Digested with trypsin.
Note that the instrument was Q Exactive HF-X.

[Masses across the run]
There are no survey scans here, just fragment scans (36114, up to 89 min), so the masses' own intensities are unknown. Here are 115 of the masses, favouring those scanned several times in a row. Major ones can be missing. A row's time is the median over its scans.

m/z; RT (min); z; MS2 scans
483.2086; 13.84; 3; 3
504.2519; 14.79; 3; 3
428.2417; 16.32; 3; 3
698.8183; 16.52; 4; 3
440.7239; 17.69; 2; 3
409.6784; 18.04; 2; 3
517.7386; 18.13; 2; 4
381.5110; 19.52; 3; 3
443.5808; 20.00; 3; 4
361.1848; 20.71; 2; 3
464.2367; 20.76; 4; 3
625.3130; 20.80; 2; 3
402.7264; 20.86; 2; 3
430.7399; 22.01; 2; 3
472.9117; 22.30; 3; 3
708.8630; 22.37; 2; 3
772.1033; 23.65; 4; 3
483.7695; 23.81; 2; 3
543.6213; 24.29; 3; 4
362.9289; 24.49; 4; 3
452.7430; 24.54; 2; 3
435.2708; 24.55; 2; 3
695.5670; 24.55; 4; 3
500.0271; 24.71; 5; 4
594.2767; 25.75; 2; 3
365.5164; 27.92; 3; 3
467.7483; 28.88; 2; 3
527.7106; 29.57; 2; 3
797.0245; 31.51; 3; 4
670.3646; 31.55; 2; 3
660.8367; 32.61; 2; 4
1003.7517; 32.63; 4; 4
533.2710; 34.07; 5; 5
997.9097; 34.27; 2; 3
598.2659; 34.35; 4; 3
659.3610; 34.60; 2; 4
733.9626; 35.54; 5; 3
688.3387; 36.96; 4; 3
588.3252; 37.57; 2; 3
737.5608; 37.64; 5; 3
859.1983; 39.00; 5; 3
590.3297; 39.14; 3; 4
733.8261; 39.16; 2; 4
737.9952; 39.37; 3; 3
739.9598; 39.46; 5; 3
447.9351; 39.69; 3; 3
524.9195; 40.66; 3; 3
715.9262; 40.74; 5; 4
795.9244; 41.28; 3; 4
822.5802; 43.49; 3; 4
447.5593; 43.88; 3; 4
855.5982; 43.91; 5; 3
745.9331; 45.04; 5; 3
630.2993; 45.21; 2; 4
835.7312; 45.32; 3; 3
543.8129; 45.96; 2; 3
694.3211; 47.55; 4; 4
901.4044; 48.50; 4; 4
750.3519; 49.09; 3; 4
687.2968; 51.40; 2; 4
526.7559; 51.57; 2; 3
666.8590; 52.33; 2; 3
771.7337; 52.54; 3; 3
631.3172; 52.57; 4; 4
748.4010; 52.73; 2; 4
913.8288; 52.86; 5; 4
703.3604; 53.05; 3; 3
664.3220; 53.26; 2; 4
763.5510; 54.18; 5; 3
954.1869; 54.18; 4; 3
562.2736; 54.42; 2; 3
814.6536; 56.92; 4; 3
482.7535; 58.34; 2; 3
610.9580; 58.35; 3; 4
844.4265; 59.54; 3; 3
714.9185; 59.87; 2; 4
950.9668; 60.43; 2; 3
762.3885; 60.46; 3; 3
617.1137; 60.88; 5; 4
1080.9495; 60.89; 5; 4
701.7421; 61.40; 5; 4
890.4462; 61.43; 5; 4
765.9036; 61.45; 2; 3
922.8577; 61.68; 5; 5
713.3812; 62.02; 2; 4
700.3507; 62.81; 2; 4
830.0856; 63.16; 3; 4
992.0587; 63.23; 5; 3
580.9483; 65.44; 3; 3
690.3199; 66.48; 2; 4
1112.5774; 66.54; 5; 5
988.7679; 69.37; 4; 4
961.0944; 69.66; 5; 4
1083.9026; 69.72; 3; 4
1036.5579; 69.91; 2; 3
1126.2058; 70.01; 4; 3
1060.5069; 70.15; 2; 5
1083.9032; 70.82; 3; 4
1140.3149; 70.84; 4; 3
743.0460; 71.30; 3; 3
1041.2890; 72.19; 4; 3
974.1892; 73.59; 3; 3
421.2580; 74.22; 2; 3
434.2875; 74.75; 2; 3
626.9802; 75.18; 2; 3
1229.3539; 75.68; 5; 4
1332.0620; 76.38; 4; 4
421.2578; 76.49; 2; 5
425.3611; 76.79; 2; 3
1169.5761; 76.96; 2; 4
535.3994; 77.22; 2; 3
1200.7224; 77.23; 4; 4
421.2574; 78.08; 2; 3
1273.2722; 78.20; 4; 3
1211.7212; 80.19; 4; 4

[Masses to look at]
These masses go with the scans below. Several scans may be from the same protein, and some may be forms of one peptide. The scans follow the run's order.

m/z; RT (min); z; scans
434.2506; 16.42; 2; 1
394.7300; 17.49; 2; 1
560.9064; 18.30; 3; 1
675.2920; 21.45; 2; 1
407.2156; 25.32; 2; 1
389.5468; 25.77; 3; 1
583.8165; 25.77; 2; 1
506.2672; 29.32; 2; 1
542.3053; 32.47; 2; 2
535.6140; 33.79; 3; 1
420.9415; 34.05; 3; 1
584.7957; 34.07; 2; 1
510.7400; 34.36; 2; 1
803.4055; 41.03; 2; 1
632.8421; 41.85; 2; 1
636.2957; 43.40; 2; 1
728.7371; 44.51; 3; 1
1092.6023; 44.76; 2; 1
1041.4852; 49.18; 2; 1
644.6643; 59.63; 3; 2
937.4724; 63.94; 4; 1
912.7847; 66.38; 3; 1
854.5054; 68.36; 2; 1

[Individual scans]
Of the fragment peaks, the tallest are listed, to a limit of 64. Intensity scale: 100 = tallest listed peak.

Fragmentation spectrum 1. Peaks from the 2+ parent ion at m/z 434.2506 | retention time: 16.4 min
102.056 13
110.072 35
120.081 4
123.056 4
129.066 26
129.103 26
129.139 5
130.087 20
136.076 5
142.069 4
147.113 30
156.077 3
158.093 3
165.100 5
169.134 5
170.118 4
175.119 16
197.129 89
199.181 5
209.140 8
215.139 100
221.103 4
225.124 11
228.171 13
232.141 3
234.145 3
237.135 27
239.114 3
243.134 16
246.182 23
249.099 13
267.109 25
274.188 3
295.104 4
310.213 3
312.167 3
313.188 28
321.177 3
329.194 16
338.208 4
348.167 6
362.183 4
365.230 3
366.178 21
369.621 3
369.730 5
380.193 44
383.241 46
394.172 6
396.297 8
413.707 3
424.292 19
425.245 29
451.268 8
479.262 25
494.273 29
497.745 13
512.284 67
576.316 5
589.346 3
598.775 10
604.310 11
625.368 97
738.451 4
Fragment matches: 102.056 -> a1; 110.072 -> Imm-H; 129.103 -> y1-H2O; 130.087 -> y1-NH3; 147.113 -> y1; 209.140 -> int. HV-CO; 215.139 -> a2; 225.124 -> b2-H2O; 228.171 -> y2-H2O; 237.135 -> int. HV; 239.114 -> int. EH-CO; 243.134 -> b2; 246.182 -> y2; 249.099 -> int. EH-H2O; 267.109 -> int. EH; 313.188 -> y5(2+); 338.208 -> b3-H2O; 348.167 -> int. EHV-H2O; 362.183 -> int. IEH-H2O; 365.230 -> y3-H2O; 366.178 -> int. EHV; 369.730 -> y6(2+); 380.193 -> int. IEH; 383.241 -> y3; 425.245 -> prec-H2O(2+); 479.262 -> int. IEHV; 494.273 -> y4-H2O; 512.284 -> y4; 604.310 -> b5-H2O; 625.368 -> y5; 738.451 -> y6
Putative peptide: EIIEHVK
ID confidence: firm
Other contenders: nothing close

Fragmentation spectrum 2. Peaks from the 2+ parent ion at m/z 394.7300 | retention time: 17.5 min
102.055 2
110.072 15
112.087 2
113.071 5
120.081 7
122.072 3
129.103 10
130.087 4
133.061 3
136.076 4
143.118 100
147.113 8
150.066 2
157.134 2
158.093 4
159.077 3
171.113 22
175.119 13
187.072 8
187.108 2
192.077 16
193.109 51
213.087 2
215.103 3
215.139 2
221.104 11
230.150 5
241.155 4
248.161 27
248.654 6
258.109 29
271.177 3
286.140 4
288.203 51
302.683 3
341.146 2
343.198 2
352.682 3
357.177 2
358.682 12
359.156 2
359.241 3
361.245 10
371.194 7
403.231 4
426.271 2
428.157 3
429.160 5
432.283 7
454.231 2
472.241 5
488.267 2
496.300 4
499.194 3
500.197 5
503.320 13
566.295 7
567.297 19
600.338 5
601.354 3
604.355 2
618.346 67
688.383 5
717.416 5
Fragment matches: 129.103 -> y1-H2O; 130.087 -> y1-NH3; 143.118 -> a2; 147.113 -> y1; 159.077 -> int. DA-CO; 171.113 -> b2; 187.072 -> int. DA; 187.108 -> int. VD-CO; 215.103 -> int. VD; 215.139 -> int. LT; 230.150 -> y2-H2O; 248.161 -> y2; 258.109 -> int. DAA; 286.140 -> b3; 357.177 -> b4; 361.245 -> y3; 371.194 -> int. DAAL; 432.283 -> y4; 503.320 -> y5; 600.338 -> y6-H2O; 618.346 -> y6; 717.416 -> y7
Putative peptide: AVDAALTK
ID confidence: firm
Other contenders: nothing close

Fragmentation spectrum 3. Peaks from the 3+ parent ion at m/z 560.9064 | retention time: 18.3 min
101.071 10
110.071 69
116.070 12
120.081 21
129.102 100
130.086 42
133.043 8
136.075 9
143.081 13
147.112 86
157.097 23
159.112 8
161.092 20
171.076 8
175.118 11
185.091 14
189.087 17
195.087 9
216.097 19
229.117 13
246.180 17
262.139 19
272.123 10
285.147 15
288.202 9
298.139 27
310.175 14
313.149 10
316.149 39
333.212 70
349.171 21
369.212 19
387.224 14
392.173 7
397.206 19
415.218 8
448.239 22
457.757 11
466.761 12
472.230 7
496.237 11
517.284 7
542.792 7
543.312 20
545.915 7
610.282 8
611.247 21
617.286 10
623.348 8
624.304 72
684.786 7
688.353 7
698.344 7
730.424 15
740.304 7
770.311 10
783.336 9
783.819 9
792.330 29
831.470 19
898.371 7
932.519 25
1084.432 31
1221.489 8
Fragment matches: 101.071 -> Imm-Q; 110.071 -> Imm-H; 120.081 -> Imm-F; 129.102 -> y1-H2O; 130.086 -> y1-NH3; 133.043 -> Imm-C(cam); 147.112 -> y1; 157.097 -> a2; 185.091 -> b2; 262.139 -> y2; 313.149 -> b3; 349.171 -> y3; 392.173 -> b7(2+); 496.237 -> y4; 610.282 -> y5; 611.247 -> y10(2+); 684.786 -> y11(2+); 740.304 -> y12-NH3(2+); 770.311 -> y6; 783.336 -> b7; 783.819 -> y13-NH3(2+); 792.330 -> y13(2+); 898.371 -> y7; 1084.432 -> y9; 1221.489 -> y10
Putative peptide: PSQFHGEQC(cam)NFSDK
ID confidence: firm
Other contenders: nothing close

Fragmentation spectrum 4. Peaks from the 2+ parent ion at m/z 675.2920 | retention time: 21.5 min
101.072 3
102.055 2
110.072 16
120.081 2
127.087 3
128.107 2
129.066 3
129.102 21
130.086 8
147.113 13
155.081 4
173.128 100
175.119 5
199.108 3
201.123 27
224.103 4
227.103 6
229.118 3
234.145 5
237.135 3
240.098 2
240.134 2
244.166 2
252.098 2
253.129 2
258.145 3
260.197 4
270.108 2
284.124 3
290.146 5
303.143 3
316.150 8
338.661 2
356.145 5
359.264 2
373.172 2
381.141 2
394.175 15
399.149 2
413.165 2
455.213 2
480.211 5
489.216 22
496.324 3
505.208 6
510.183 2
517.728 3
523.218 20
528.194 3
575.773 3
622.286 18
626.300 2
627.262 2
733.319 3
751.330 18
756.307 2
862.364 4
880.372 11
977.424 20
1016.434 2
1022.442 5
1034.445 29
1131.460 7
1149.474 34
Fragment matches: 102.055 -> Imm-E; 127.087 -> int. GP-CO; 129.102 -> y1-H2O; 130.086 -> y1-NH3; 147.113 -> y1; 155.081 -> int. GP; 173.128 -> a2; 199.108 -> int. PE-CO; 201.123 -> b2; 227.103 -> int. PE; 229.118 -> int. LD; 234.145 -> y2; 270.108 -> int. DGP; 284.124 -> int. GPE; 316.150 -> b3; 356.145 -> int. PEE; 373.172 -> b4; 394.175 -> y3; 399.149 -> int. DGPE; 413.165 -> int. GPEE; 455.213 -> int. PEEV; 480.211 -> y8-H2O(2+); 489.216 -> y8(2+); 505.208 -> y4-H2O; 517.728 -> y9(2+); 523.218 -> y4; 622.286 -> y5; 733.319 -> y6-H2O; 751.330 -> y6; 862.364 -> y7-H2O; 880.372 -> y7; 977.424 -> y8; 1016.434 -> y9-H2O; 1034.445 -> y9; 1131.460 -> y10-H2O; 1149.474 -> y10
Putative peptide: SLDGPEEVEC(cam)SK
ID confidence: good
Other contenders: nothing close

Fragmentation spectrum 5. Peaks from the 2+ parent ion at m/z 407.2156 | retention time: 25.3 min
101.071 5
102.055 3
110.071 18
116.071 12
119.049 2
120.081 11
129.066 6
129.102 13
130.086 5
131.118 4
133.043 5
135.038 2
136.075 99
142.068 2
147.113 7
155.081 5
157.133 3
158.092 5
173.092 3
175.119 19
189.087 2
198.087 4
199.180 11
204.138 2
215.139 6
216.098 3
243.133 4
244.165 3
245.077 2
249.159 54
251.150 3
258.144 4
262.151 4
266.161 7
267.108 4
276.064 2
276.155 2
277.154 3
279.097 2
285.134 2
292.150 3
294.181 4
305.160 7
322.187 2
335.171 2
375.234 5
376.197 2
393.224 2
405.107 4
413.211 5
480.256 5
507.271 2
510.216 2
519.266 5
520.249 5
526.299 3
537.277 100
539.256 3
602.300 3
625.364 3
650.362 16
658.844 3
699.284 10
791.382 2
Fragment matches: 120.081 -> Imm-F; 136.075 -> Imm-Y; 158.092 -> y1-NH3; 175.119 -> y1; 198.087 -> int. GSA-H2O; 216.098 -> int. GSA; 249.159 -> a2; 258.144 -> int. IGS; 277.154 -> b2; 305.160 -> y2-NH3; 322.187 -> y2; 376.197 -> y3-NH3; 393.224 -> y3; 480.256 -> y4; 519.266 -> y5-H2O; 520.249 -> y5-NH3; 537.277 -> y5; 650.362 -> y6
Putative peptide: YIGSAFR
ID confidence: firm
Other contenders: nothing close

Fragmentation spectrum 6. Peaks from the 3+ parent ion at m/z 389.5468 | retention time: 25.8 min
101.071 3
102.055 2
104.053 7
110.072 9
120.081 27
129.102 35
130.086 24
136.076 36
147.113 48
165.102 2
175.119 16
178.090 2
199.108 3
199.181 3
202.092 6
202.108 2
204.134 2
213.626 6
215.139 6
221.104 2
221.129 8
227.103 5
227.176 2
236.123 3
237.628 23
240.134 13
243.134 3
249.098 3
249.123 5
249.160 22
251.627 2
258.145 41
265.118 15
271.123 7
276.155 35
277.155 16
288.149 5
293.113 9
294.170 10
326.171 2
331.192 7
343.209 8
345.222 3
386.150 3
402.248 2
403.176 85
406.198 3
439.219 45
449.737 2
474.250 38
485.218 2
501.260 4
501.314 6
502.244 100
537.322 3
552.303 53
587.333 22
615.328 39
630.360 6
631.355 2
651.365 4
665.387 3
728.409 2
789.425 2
Fragment matches: 102.055 -> Imm-E; 104.053 -> Imm-M; 129.102 -> y1-H2O; 130.086 -> y1-NH3; 136.076 -> Imm-Y; 147.113 -> y1; 199.181 -> int. IL-CO; 202.092 -> b3(2+); 227.176 -> int. IL; 249.160 -> int. LY-CO; 251.627 -> b4(2+); 258.145 -> y2-H2O; 265.118 -> int. YE-CO; 271.123 -> b2-NH3; 276.155 -> y2; 277.155 -> int. LY; 288.149 -> b2; 293.113 -> int. YE; 386.150 -> b3-NH3; 403.176 -> b3; 406.198 -> int. LYE; 439.219 -> y3; 474.250 -> a4; 485.218 -> b4-NH3; 502.244 -> b4; 552.303 -> y4; 587.333 -> a5; 615.328 -> b5; 665.387 -> y5; 728.409 -> b6
Putative peptide: MRDVILYEK
ID confidence: firm
Other contenders: nothing close

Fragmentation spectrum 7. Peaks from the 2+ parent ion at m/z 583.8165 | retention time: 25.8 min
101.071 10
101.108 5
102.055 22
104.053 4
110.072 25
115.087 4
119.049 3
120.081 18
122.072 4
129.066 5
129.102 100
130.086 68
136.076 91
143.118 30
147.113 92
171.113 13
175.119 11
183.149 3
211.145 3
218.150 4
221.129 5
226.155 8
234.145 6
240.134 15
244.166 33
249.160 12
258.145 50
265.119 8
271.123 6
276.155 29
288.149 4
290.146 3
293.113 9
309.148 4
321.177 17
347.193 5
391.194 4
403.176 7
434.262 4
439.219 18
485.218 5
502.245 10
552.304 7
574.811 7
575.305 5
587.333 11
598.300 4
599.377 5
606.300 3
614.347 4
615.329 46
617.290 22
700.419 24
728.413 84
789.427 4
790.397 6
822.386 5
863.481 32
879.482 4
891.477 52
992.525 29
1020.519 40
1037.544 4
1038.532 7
Same neutral mass as scan 6, at another charge and at about the same time. Recurring here: scan 6's b3, b4, b5, b6, y1, y2, y3 and y4.
Fragment matches: 101.108 -> Imm-K; 102.055 -> Imm-E; 104.053 -> Imm-M; 129.102 -> y1-H2O; 130.086 -> y1-NH3; 136.076 -> Imm-Y; 147.113 -> y1; 258.145 -> y2-H2O; 265.119 -> int. YE-CO; 271.123 -> b2-NH3; 276.155 -> y2; 288.149 -> b2; 293.113 -> int. YE; 403.176 -> b3; 439.219 -> y3; 485.218 -> b4-NH3; 502.245 -> b4; 552.304 -> y4; 574.811 -> prec-H2O(2+); 575.305 -> prec-NH3(2+); 587.333 -> a5; 598.300 -> b5-NH3; 615.329 -> b5; 700.419 -> a6; 728.413 -> b6; 863.481 -> a7; 879.482 -> y7; 891.477 -> b7; 992.525 -> a8; 1020.519 -> b8
Putative peptide: MRDVILYEK
ID confidence: firm
Other contenders: nothing close

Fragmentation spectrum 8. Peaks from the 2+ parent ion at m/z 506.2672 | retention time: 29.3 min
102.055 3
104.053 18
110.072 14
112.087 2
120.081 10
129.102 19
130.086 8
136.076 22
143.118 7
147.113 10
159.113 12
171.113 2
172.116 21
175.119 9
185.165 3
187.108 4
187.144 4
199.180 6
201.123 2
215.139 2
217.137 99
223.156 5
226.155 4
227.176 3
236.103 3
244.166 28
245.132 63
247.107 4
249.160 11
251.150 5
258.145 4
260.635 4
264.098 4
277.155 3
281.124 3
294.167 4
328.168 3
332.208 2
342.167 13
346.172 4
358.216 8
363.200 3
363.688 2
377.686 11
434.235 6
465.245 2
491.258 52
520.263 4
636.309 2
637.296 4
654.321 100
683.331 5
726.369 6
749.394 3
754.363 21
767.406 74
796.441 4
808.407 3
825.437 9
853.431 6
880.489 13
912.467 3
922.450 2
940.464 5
Fragment matches: 104.053 -> Imm-M; 112.087 -> Imm-R-NH3; 136.076 -> Imm-Y; 175.119 -> y1; 199.180 -> int. LI-CO; 217.137 -> a2; 227.176 -> int. LI; 245.132 -> b2; 249.160 -> int. IY-CO; 277.155 -> int. IY; 346.172 -> y3-NH3; 358.216 -> b3; 363.200 -> y3; 434.235 -> y4; 491.258 -> y5; 636.309 -> y6-H2O; 637.296 -> y6-NH3; 654.321 -> y6; 749.394 -> y7-H2O; 767.406 -> y7; 880.489 -> y8
Putative peptide: MLIYGATSR
ID confidence: firm
Other contenders: nothing close

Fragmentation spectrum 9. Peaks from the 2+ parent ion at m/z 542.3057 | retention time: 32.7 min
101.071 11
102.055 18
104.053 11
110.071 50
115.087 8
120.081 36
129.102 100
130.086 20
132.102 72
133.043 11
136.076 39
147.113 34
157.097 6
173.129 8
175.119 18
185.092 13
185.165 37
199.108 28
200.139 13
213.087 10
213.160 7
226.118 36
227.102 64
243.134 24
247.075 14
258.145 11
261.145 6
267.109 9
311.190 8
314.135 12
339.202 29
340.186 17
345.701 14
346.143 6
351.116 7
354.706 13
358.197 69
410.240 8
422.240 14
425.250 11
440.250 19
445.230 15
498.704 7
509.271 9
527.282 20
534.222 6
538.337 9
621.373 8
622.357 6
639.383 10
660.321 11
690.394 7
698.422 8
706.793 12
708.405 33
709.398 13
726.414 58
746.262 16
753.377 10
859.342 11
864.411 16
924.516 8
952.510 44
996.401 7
Fragment matches: 101.071 -> Imm-Q; 102.055 -> Imm-E; 132.102 -> y1; 200.139 -> b2; 243.134 -> y2-H2O; 261.145 -> y2; 311.190 -> b6-H2O(2+); 314.135 -> int. SPE; 339.202 -> int. PQL; 340.186 -> y3-H2O; 354.706 -> b7-H2O(2+); 358.197 -> y3; 410.240 -> int. APQL; 425.250 -> b4; 440.250 -> int. PQLT; 445.230 -> y4; 527.282 -> int. PQLTS; 538.337 -> b5; 621.373 -> b6-H2O; 622.357 -> b6-NH3; 639.383 -> b6; 698.422 -> a7; 708.405 -> b7-H2O; 726.414 -> b7; 924.516 -> a9; 952.510 -> b9
Putative peptide: KAPQLTSPEL
ID confidence: firm
Other contenders: nothing close

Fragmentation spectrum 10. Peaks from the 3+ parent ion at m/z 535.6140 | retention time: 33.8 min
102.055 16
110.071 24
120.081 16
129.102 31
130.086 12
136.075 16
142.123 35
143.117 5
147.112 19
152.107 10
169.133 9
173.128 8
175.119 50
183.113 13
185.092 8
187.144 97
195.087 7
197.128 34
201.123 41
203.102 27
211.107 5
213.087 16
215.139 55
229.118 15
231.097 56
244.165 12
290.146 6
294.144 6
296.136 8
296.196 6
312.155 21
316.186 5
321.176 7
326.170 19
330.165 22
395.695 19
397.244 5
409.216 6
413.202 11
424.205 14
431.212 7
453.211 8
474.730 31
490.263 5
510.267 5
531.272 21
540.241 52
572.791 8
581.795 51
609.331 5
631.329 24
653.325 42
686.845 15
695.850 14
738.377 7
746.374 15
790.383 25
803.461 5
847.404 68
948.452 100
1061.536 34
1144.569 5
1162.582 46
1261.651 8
Fragment matches: 102.055 -> Imm-E; 110.071 -> Imm-H; 136.075 -> Imm-Y; 173.128 -> int. VT-CO; 175.119 -> y1; 183.113 -> int. VT-H2O; 187.144 -> a2; 195.087 -> int. GH; 197.128 -> b2-H2O; 201.123 -> int. VT; 203.102 -> int. TE-CO; 211.107 -> int. EV-H2O; 213.087 -> int. TE-H2O; 215.139 -> b2; 229.118 -> int. EV; 231.097 -> int. TE; 290.146 -> y2; 296.136 -> int. TGH; 312.155 -> int. TEV-H2O; 316.186 -> a3; 326.170 -> b3-H2O; 330.165 -> int. TEV; 395.695 -> y6(2+); 409.216 -> int. LTGH; 424.205 -> y7(2+); 431.212 -> int. TEVT; 453.211 -> y3; 474.730 -> y8(2+); 531.272 -> y9(2+); 540.241 -> y4; 572.791 -> y10-H2O(2+); 581.795 -> y10(2+); 631.329 -> y11(2+); 653.325 -> y5; 686.845 -> y12-H2O(2+); 695.850 -> y12(2+); 746.374 -> y13(2+); 790.383 -> y6; 847.404 -> y7; 948.452 -> y8; 1061.536 -> y9; 1144.569 -> y10-H2O; 1162.582 -> y10; 1261.651 -> y11
Putative peptide: ITEVTLTGHISYDR
ID confidence: firm
Other contenders: nothing close

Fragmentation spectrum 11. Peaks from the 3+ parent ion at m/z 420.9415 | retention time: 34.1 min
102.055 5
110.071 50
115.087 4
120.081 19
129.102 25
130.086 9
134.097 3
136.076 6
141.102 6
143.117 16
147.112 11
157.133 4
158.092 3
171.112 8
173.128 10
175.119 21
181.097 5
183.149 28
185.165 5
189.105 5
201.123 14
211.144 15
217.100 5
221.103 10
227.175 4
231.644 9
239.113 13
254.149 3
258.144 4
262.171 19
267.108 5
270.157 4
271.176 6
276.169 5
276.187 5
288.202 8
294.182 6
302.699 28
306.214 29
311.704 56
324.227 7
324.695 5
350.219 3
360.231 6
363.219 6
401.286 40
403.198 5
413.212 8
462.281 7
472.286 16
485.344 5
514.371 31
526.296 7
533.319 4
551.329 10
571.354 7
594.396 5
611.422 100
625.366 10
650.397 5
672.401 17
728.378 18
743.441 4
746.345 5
Fragment matches: 110.071 -> Imm-H; 143.117 -> int. AV-CO; 158.092 -> y1-NH3; 171.112 -> int. AV; 175.119 -> y1; 183.149 -> int. PI-CO; 211.144 -> int. PI; 221.103 -> b2-H2O; 227.175 -> int. II; 231.644 -> b4-H2O(2+); 239.113 -> b2; 271.176 -> y2-NH3; 276.169 -> b5(2+); 288.202 -> y2; 306.214 -> y5(2+); 324.227 -> int. PII; 401.286 -> y3; 462.281 -> b4-H2O; 514.371 -> y4; 533.319 -> b5-H2O; 551.329 -> b5; 594.396 -> y5-NH3; 611.422 -> y5; 650.397 -> b6
Putative peptide: HTKLAVPIILR
ID confidence: firm
Other contenders: nothing close

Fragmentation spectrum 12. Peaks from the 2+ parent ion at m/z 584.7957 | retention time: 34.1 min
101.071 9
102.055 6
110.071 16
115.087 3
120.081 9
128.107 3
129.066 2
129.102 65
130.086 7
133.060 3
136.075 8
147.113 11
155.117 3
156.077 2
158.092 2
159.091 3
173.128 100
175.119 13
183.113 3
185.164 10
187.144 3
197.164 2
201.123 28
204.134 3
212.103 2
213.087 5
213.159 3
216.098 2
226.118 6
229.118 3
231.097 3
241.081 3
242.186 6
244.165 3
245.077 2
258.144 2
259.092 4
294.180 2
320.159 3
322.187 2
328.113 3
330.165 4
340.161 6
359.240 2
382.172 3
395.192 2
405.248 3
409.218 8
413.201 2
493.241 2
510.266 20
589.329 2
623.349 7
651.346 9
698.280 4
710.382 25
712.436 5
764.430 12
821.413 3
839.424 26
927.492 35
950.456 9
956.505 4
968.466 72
Fragment matches: 102.055 -> Imm-E; 120.081 -> Imm-F; 158.092 -> y1-NH3; 173.128 -> a2; 175.119 -> y1; 183.113 -> b2-H2O; 201.123 -> b2; 229.118 -> int. VE; 231.097 -> int. EE-CO; 241.081 -> int. EE-H2O; 259.092 -> int. EE; 322.187 -> y2; 330.165 -> b3; 409.218 -> y3; 493.241 -> y4-NH3; 510.266 -> y4; 623.349 -> y5; 710.382 -> y6; 821.413 -> y7-H2O; 839.424 -> y7; 950.456 -> y8-H2O; 968.466 -> y8
Putative peptide: TVEESITSFR
ID confidence: firm
Other contenders: nothing close

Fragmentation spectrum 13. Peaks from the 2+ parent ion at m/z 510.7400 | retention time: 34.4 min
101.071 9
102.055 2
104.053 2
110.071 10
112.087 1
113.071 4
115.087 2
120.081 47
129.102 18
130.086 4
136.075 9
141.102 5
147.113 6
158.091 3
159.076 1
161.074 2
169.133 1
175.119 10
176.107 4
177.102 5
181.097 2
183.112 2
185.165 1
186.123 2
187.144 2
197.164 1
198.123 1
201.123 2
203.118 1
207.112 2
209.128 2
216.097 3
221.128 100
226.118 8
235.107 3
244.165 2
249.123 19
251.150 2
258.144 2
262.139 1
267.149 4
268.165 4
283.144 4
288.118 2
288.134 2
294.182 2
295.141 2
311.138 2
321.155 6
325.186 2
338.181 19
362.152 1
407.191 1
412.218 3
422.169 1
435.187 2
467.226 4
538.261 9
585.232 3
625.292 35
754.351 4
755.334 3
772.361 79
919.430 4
Fragment matches: 102.055 -> Imm-E; 112.087 -> Imm-R-NH3; 120.081 -> Imm-F; 136.075 -> Imm-Y; 158.091 -> y1-NH3; 159.076 -> int. SA; 175.119 -> y1; 207.112 -> int. FS-CO; 221.128 -> a2; 235.107 -> int. FS; 249.123 -> b2; 267.149 -> int. FF-CO; 288.118 -> int. SAE; 295.141 -> int. FF; 321.155 -> y2-NH3; 338.181 -> y2; 435.187 -> int. FSAE; 467.226 -> y3; 538.261 -> y4; 625.292 -> y5; 754.351 -> y6-H2O; 755.334 -> y6-NH3; 772.361 -> y6; 919.430 -> y7
Putative peptide: TFFSAEYR
ID confidence: good
Other contenders: nothing close

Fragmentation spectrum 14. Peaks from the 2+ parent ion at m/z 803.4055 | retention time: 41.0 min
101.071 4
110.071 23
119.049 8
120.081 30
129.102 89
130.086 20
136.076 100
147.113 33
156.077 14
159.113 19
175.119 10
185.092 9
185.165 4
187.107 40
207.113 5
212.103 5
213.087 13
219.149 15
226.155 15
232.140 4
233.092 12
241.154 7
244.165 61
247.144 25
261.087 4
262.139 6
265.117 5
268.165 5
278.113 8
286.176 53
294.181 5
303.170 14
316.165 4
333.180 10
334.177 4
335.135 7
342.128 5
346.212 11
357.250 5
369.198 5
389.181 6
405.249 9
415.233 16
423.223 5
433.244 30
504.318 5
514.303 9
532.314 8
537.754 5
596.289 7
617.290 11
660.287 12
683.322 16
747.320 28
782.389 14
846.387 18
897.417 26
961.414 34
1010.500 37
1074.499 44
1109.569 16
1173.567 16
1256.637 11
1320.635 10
Fragment matches: 110.071 -> Imm-H; 120.081 -> Imm-F; 159.113 -> a2; 175.119 -> y1; 187.107 -> b2; 232.140 -> y2; 268.165 -> b3-H2O; 286.176 -> b3; 346.212 -> int. VVF; 369.198 -> y3; 405.249 -> a4; 415.233 -> b4-H2O; 433.244 -> b4; 504.318 -> a5; 514.303 -> b5-H2O; 532.314 -> b5; 537.754 -> y10(2+); 596.289 -> y6-CH4SO; 660.287 -> y6; 683.322 -> y7-CH4SO; 747.320 -> y7; 782.389 -> y8-CH4SO; 846.387 -> y8; 897.417 -> y9-CH4SO; 961.414 -> y9; 1010.500 -> y10-CH4SO; 1074.499 -> y10; 1109.569 -> y11-CH4SO; 1173.567 -> y11; 1256.637 -> y12-CH4SO; 1320.635 -> y12
Putative peptide: SVVFVIDVSGSM(ox)HGR
ID confidence: firm
Other contenders: nothing close

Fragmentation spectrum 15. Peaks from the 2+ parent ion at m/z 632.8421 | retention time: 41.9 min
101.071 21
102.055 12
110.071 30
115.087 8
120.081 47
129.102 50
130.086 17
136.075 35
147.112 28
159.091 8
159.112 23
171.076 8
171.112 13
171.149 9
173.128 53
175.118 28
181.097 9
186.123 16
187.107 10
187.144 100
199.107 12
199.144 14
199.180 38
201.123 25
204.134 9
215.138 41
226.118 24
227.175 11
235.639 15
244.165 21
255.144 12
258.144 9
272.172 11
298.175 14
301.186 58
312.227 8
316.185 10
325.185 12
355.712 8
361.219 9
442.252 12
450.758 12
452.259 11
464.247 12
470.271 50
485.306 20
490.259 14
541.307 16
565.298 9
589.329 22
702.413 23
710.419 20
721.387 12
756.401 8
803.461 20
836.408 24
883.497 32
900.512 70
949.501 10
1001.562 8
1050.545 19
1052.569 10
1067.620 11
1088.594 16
Fragment matches: 129.102 -> y1-H2O; 130.086 -> y1-NH3; 136.075 -> Imm-Y; 147.112 -> y1; 186.123 -> y2-H2O; 187.107 -> y2-NH3; 187.144 -> a2; 204.134 -> y2; 215.138 -> b2; 258.144 -> int. GVT; 298.175 -> b3-H2O; 301.186 -> y3; 316.185 -> b3; 464.247 -> y4; 565.298 -> y5; 721.387 -> y7; 836.408 -> y8; 949.501 -> y9; 1050.545 -> y10
Putative peptide: TLTIDGVTYPGK
ID confidence: firm
Other contenders: nothing close

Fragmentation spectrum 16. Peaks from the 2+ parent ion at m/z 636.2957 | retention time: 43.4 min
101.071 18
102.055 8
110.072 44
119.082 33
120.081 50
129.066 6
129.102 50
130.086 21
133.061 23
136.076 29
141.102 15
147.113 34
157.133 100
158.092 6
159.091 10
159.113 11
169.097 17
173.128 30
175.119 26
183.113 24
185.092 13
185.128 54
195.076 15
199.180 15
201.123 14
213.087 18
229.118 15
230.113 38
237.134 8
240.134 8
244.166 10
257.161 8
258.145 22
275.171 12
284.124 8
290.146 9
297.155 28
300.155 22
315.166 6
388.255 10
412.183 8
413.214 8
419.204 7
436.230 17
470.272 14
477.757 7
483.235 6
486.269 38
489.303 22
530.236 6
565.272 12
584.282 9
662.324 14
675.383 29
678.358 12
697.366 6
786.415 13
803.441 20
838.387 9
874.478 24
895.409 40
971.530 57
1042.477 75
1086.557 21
Fragment matches: 101.071 -> Imm-Q; 102.055 -> Imm-E; 120.081 -> Imm-F; 158.092 -> y1-NH3; 175.119 -> y1; 213.087 -> b2-NH3; 230.113 -> b2; 419.204 -> y4-NH3; 436.230 -> y4; 565.272 -> y5; 678.358 -> y6; 838.387 -> y7; 895.409 -> y8; 1042.477 -> y9
Putative peptide: TQFGC(cam)LEGFGR
ID confidence: firm
Other contenders: nothing close
Apparently also in the isolation window: ALDPAQWTIQK (2+), giving 147.113 -> y1; 185.128 -> b2; 275.171 -> y2; 300.155 -> b3; 388.255 -> y3; 489.303 -> y4; 675.383 -> y5; 803.441 -> y6; 874.478 -> y7; 971.530 -> y8; 1086.557 -> y9

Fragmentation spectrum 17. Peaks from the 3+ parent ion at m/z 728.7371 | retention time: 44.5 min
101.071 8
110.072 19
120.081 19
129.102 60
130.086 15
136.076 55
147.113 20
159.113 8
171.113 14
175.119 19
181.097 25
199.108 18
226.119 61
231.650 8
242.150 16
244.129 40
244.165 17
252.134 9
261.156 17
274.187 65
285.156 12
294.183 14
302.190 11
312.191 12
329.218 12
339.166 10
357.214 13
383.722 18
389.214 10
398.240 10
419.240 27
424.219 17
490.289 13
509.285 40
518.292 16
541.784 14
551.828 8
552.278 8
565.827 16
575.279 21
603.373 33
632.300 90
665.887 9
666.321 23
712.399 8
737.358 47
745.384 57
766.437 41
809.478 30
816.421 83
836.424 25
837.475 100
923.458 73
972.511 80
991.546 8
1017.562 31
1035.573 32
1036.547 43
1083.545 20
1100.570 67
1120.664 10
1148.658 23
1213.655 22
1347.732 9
Fragment matches: 101.071 -> Imm-Q; 110.072 -> Imm-H; 129.102 -> y1-H2O; 130.086 -> y1-NH3; 136.076 -> Imm-Y; 147.113 -> y1; 171.113 -> int. VA; 181.097 -> int. PT-H2O; 199.108 -> int. PT; 244.129 -> y2-NH3; 261.156 -> y2; 285.156 -> int. VAN; 294.183 -> int. PTI-H2O; 302.190 -> b5(2+); 312.191 -> int. PTI; 383.722 -> b6(2+); 419.240 -> b7(2+); 424.219 -> y3; 490.289 -> b4; 509.285 -> b9-H2O(2+); 518.292 -> b9(2+); 552.278 -> y4; 565.827 -> b10-H2O(2+); 603.373 -> b5; 665.887 -> b12-H2O(2+); 666.321 -> y5; 737.358 -> y6; 766.437 -> b6; 809.478 -> a7; 836.424 -> y7; 837.475 -> b7; 923.458 -> y8; 1017.562 -> b9-H2O; 1035.573 -> b9; 1036.547 -> y9; 1120.664 -> a10; 1148.658 -> b10; 1347.732 -> y12
Putative peptide: RHPVLYAPTILSVANQYNK
ID confidence: firm
Other contenders: nothing close

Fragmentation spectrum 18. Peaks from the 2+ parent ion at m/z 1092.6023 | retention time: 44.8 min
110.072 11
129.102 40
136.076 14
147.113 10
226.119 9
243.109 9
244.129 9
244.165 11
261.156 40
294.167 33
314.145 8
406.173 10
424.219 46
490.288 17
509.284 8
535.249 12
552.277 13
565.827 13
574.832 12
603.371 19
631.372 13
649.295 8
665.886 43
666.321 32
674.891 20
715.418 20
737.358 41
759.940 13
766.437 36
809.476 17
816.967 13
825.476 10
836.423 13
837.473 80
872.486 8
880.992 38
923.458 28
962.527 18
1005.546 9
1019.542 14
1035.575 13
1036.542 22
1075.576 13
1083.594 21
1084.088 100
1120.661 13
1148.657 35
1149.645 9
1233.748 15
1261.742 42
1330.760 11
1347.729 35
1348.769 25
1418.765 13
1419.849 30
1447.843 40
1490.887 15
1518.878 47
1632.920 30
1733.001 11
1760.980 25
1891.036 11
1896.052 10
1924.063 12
Same neutral mass as scan 17, at another charge and at about the same time. The peaks in common include scan 17's y3, y4, y5, y6, y7, y8, y9 and y12.
Fragment matches: 110.072 -> Imm-H; 129.102 -> y1-H2O; 136.076 -> Imm-Y; 147.113 -> y1; 243.109 -> int. NQ; 244.129 -> y2-NH3; 261.156 -> y2; 294.167 -> b2; 314.145 -> int. ANQ; 406.173 -> int. NQY; 424.219 -> y3; 490.288 -> b4; 509.284 -> b9-H2O(2+); 535.249 -> y4-NH3; 552.277 -> y4; 565.827 -> b10-H2O(2+); 574.832 -> b10(2+); 603.371 -> b5; 631.372 -> b11(2+); 649.295 -> y5-NH3; 665.886 -> b12-H2O(2+); 666.321 -> y5; 674.891 -> b12(2+); 715.418 -> b13-H2O(2+); 737.358 -> y6; 759.940 -> b14(2+); 766.437 -> b6; 809.476 -> a7; 816.967 -> b15(2+); 836.423 -> y7; 837.473 -> b7; 872.486 -> b16-NH3(2+); 880.992 -> b16(2+); 923.458 -> y8; 962.527 -> b17(2+); 1005.546 -> y18-H2O(2+); 1019.542 -> b18(2+); 1035.575 -> b9; 1036.542 -> y9; 1083.594 -> prec-H2O(2+); 1084.088 -> prec-NH3(2+); 1120.661 -> a10; 1148.657 -> b10; 1233.748 -> a11; 1261.742 -> b11; 1330.760 -> b12-H2O; 1347.729 -> y12; 1348.769 -> b12; 1418.765 -> y13; 1419.849 -> a13; 1447.843 -> b13; 1490.887 -> a14; 1518.878 -> b14; 1632.920 -> b15; 1760.980 -> b16; 1891.036 -> y17
Putative peptide: RHPVLYAPTILSVANQYNK
ID confidence: firm
Other contenders: nothing close

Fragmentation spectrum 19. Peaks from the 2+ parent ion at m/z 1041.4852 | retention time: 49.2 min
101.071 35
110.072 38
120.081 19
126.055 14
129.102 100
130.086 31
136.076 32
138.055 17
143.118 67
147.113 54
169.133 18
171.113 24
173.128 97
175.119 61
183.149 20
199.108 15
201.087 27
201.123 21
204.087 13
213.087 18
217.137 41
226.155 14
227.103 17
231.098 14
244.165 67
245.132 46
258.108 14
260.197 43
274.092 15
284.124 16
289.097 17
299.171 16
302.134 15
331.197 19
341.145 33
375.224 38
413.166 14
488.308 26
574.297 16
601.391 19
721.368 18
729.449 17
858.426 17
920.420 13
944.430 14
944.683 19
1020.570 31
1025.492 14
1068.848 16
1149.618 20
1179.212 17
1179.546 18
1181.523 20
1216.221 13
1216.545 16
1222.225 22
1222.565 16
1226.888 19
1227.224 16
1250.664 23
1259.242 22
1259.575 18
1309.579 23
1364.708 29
Fragment matches: 101.071 -> Imm-Q; 110.072 -> Imm-H; 120.081 -> Imm-F; 129.102 -> y1-H2O; 130.086 -> y1-NH3; 136.076 -> Imm-Y; 147.113 -> y1; 217.137 -> a2; 226.155 -> y2-H2O; 244.165 -> y2; 245.132 -> b2; 284.124 -> int. DSV-H2O; 302.134 -> int. DSV; 331.197 -> y3; 574.297 -> y5; 721.368 -> y6; 858.426 -> y7; 1181.523 -> y9; 1309.579 -> y10
Putative peptide: IMVGADSVQC(cam)YHFGWSPK
ID confidence: firm
Other contenders: nothing close

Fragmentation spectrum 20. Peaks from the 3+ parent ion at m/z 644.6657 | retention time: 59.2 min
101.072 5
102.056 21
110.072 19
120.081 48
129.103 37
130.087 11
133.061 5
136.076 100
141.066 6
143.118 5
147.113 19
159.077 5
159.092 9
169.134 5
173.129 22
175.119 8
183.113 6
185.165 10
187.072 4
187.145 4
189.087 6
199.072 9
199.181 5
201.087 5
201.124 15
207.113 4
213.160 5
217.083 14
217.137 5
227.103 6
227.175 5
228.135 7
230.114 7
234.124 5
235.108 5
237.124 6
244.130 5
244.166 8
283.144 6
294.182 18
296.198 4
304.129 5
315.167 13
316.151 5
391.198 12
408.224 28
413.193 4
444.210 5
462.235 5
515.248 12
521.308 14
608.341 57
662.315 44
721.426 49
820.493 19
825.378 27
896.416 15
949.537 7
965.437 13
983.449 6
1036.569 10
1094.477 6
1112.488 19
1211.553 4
Fragment matches: 102.056 -> Imm-E; 120.081 -> Imm-F; 129.103 -> y1-H2O; 130.087 -> y1-NH3; 136.076 -> Imm-Y; 141.066 -> int. AS-H2O; 147.113 -> y1; 159.077 -> int. AS; 173.129 -> int. LS-CO; 183.113 -> int. LS-H2O; 185.165 -> int. VL-CO; 187.072 -> int. DA; 189.087 -> int. SE-CO; 199.072 -> int. SE-H2O; 201.087 -> int. AE; 201.124 -> int. LS; 207.113 -> int. YA-CO; 213.160 -> int. VL; 217.083 -> int. SE; 227.103 -> b2-NH3; 228.135 -> int. IN; 235.108 -> int. YA; 244.130 -> b2; 294.182 -> y2; 315.167 -> b3; 316.151 -> int. SEV; 391.198 -> y3-NH3; 408.224 -> y3; 413.193 -> b7(2+); 444.210 -> b4; 462.235 -> int. SINF; 515.248 -> b5; 521.308 -> y4; 608.341 -> y5; 662.315 -> b6; 721.426 -> y6; 820.493 -> y7; 825.378 -> b7; 896.416 -> b8; 949.537 -> y8; 965.437 -> b9-H2O; 983.449 -> b9; 1036.569 -> y9; 1094.477 -> b10-H2O; 1112.488 -> b10; 1211.553 -> b11
Putative peptide: KDAEAFYASEVLSINFK
ID confidence: firm
Other contenders: nothing close

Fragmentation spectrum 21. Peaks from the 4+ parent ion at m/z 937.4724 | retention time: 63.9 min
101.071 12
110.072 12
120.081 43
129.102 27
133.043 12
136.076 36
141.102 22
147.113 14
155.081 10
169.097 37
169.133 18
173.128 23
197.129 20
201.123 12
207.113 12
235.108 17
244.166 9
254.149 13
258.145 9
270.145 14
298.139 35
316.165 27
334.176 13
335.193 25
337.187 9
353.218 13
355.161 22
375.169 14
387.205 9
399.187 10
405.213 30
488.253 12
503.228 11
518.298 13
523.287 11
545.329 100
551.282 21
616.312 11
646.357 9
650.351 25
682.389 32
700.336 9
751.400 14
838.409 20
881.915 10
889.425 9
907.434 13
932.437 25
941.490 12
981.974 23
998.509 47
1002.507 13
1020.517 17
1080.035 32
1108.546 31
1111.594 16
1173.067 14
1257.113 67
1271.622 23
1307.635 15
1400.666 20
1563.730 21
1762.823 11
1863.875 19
Fragment matches: 101.071 -> Imm-Q; 110.072 -> Imm-H; 120.081 -> Imm-F; 129.102 -> y1-H2O; 133.043 -> Imm-C(cam); 136.076 -> Imm-Y; 141.102 -> int. PA-CO; 147.113 -> y1; 155.081 -> int. GP; 169.097 -> int. PA; 169.133 -> int. PV-CO; 173.128 -> int. VT-CO; 197.129 -> int. PV; 201.123 -> int. VT; 207.113 -> a2; 235.108 -> b2; 254.149 -> int. GPV; 258.145 -> int. SVA; 270.145 -> int. TPA; 298.139 -> int. PAE; 316.165 -> b3-H2O; 334.176 -> b3; 335.193 -> y3; 353.218 -> int. GPVV; 355.161 -> int. PAEG; 375.169 -> int. TC(cam)L; 387.205 -> b4-H2O; 399.187 -> int. TPAE; 405.213 -> b4; 488.253 -> int. TC(cam)LI; 503.228 -> int. IQTC(cam); 518.298 -> b5; 545.329 -> y5; 551.282 -> int. PAEGPV; 646.357 -> b6; 682.389 -> y6; 838.409 -> y23(3+); 881.915 -> y15(2+); 889.425 -> b8-H2O; 907.434 -> b8; 932.437 -> y16(2+); 941.490 -> y8; 981.974 -> y17(2+); 998.509 -> y9; 1002.507 -> b9-H2O; 1020.517 -> b9; 1080.035 -> y19(2+); 1108.546 -> y20(2+); 1111.594 -> y10; 1173.067 -> y21(2+); 1257.113 -> y23(2+); 1271.622 -> y11; 1307.635 -> y24(2+); 1400.666 -> y12; 1563.730 -> y13; 1762.823 -> y15; 1863.875 -> y16
Putative peptide: FSVAIQTC(cam)LITPAEGPVVTAQYEC(cam)LGC(cam)VHPISTK
ID confidence: firm
Other contenders: nothing close

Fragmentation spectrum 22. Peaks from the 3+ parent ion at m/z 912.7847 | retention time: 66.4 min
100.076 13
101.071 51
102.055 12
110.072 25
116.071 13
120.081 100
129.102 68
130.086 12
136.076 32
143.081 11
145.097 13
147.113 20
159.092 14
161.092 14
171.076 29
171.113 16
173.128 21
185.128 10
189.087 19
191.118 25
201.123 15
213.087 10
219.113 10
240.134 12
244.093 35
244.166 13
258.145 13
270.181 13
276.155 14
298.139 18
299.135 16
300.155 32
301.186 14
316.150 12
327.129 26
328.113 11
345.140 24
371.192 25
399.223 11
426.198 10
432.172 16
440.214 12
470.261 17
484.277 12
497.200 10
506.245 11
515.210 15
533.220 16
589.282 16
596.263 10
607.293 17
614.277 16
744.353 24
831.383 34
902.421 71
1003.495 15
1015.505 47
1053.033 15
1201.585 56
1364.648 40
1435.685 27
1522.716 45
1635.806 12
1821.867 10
Fragment matches: 101.071 -> Imm-Q; 102.055 -> Imm-E; 110.072 -> Imm-H; 129.102 -> y1-H2O; 130.086 -> y1-NH3; 136.076 -> Imm-Y; 147.113 -> y1; 159.092 -> Imm-W; 161.092 -> a2; 171.076 -> b2-H2O; 171.113 -> int. VA; 173.128 -> int. TV-CO; 185.128 -> int. AL; 189.087 -> b2; 201.123 -> int. TV; 244.093 -> int. QD; 258.145 -> y2-H2O; 270.181 -> int. VVA; 276.155 -> y2; 298.139 -> int. DTV-H2O; 299.135 -> b3-H2O; 300.155 -> int. ALD; 316.150 -> int. DTV; 327.129 -> int. TQD-H2O; 345.140 -> int. TQD; 371.192 -> int. ALDA; 399.223 -> int. VALD; 432.172 -> b4; 506.245 -> y4; 515.210 -> b5-H2O; 533.220 -> b5; 589.282 -> y5-H2O; 607.293 -> y5; 614.277 -> b6-H2O; 744.353 -> y6; 831.383 -> y7; 902.421 -> y8; 1003.495 -> y18(2+); 1015.505 -> y9; 1053.033 -> y19(2+); 1201.585 -> y10; 1364.648 -> y11; 1435.685 -> y12; 1522.716 -> y13; 1635.806 -> y14; 1821.867 -> y16
Putative peptide: STQDTVVALDALSAYWIASHTTEEK
ID confidence: firm
Other contenders: nothing close

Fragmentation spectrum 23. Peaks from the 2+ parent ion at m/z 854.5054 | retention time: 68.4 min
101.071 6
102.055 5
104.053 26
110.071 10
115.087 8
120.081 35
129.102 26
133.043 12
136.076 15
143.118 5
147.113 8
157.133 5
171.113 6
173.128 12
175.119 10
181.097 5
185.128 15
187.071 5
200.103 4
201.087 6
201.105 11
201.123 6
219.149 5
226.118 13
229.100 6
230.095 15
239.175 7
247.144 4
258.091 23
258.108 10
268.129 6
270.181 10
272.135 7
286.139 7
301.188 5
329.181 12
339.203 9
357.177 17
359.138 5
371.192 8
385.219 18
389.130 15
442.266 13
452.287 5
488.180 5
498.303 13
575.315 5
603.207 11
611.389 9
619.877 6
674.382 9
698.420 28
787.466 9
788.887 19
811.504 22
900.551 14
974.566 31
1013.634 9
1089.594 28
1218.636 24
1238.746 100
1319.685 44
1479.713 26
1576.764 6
Fragment matches: 101.071 -> Imm-Q; 102.055 -> Imm-E; 157.133 -> a2; 175.119 -> y1; 185.128 -> b2; 258.108 -> int. AEG; 268.129 -> int. EGV-H2O; 272.135 -> y2-H2O; 286.139 -> int. EGV; 339.203 -> int. PQL; 357.177 -> int. AEGV; 371.192 -> b4; 442.266 -> y8-NH3(2+); 452.287 -> int. PQLL; 575.315 -> y5; 619.877 -> y11(2+); 674.382 -> y6; 787.466 -> y7; 900.551 -> y8; 1013.634 -> y9; 1238.746 -> y11
Putative peptide: IAEGVPQLLIVLTADR
ID confidence: firm
Other contenders: nothing close

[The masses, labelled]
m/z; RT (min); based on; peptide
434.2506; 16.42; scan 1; EIIEHVK
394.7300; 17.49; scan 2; AVDAALTK
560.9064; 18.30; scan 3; PSQFHGEQC(cam)NFSDK
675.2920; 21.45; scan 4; SLDGPEEVEC(cam)SK
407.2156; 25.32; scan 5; YIGSAFR
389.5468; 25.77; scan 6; MRDVILYEK
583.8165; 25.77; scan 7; MRDVILYEK
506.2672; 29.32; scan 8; MLIYGATSR
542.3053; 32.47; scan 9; KAPQLTSPEL
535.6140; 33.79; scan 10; ITEVTLTGHISYDR
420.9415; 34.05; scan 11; HTKLAVPIILR
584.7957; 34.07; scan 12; TVEESITSFR
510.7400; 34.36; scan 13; TFFSAEYR
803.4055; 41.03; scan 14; SVVFVIDVSGSM(ox)HGR
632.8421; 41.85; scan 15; TLTIDGVTYPGK
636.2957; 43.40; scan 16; TQFGC(cam)LEGFGR
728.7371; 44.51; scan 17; RHPVLYAPTILSVANQYNK
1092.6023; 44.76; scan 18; RHPVLYAPTILSVANQYNK
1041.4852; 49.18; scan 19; IMVGADSVQC(cam)YHFGWSPK
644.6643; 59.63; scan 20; KDAEAFYASEVLSINFK
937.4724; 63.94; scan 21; FSVAIQTC(cam)LITPAEGPVVTAQYEC(cam)LGC(cam)VHPISTK
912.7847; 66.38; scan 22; STQDTVVALDALSAYWIASHTTEEK
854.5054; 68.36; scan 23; IAEGVPQLLIVLTADR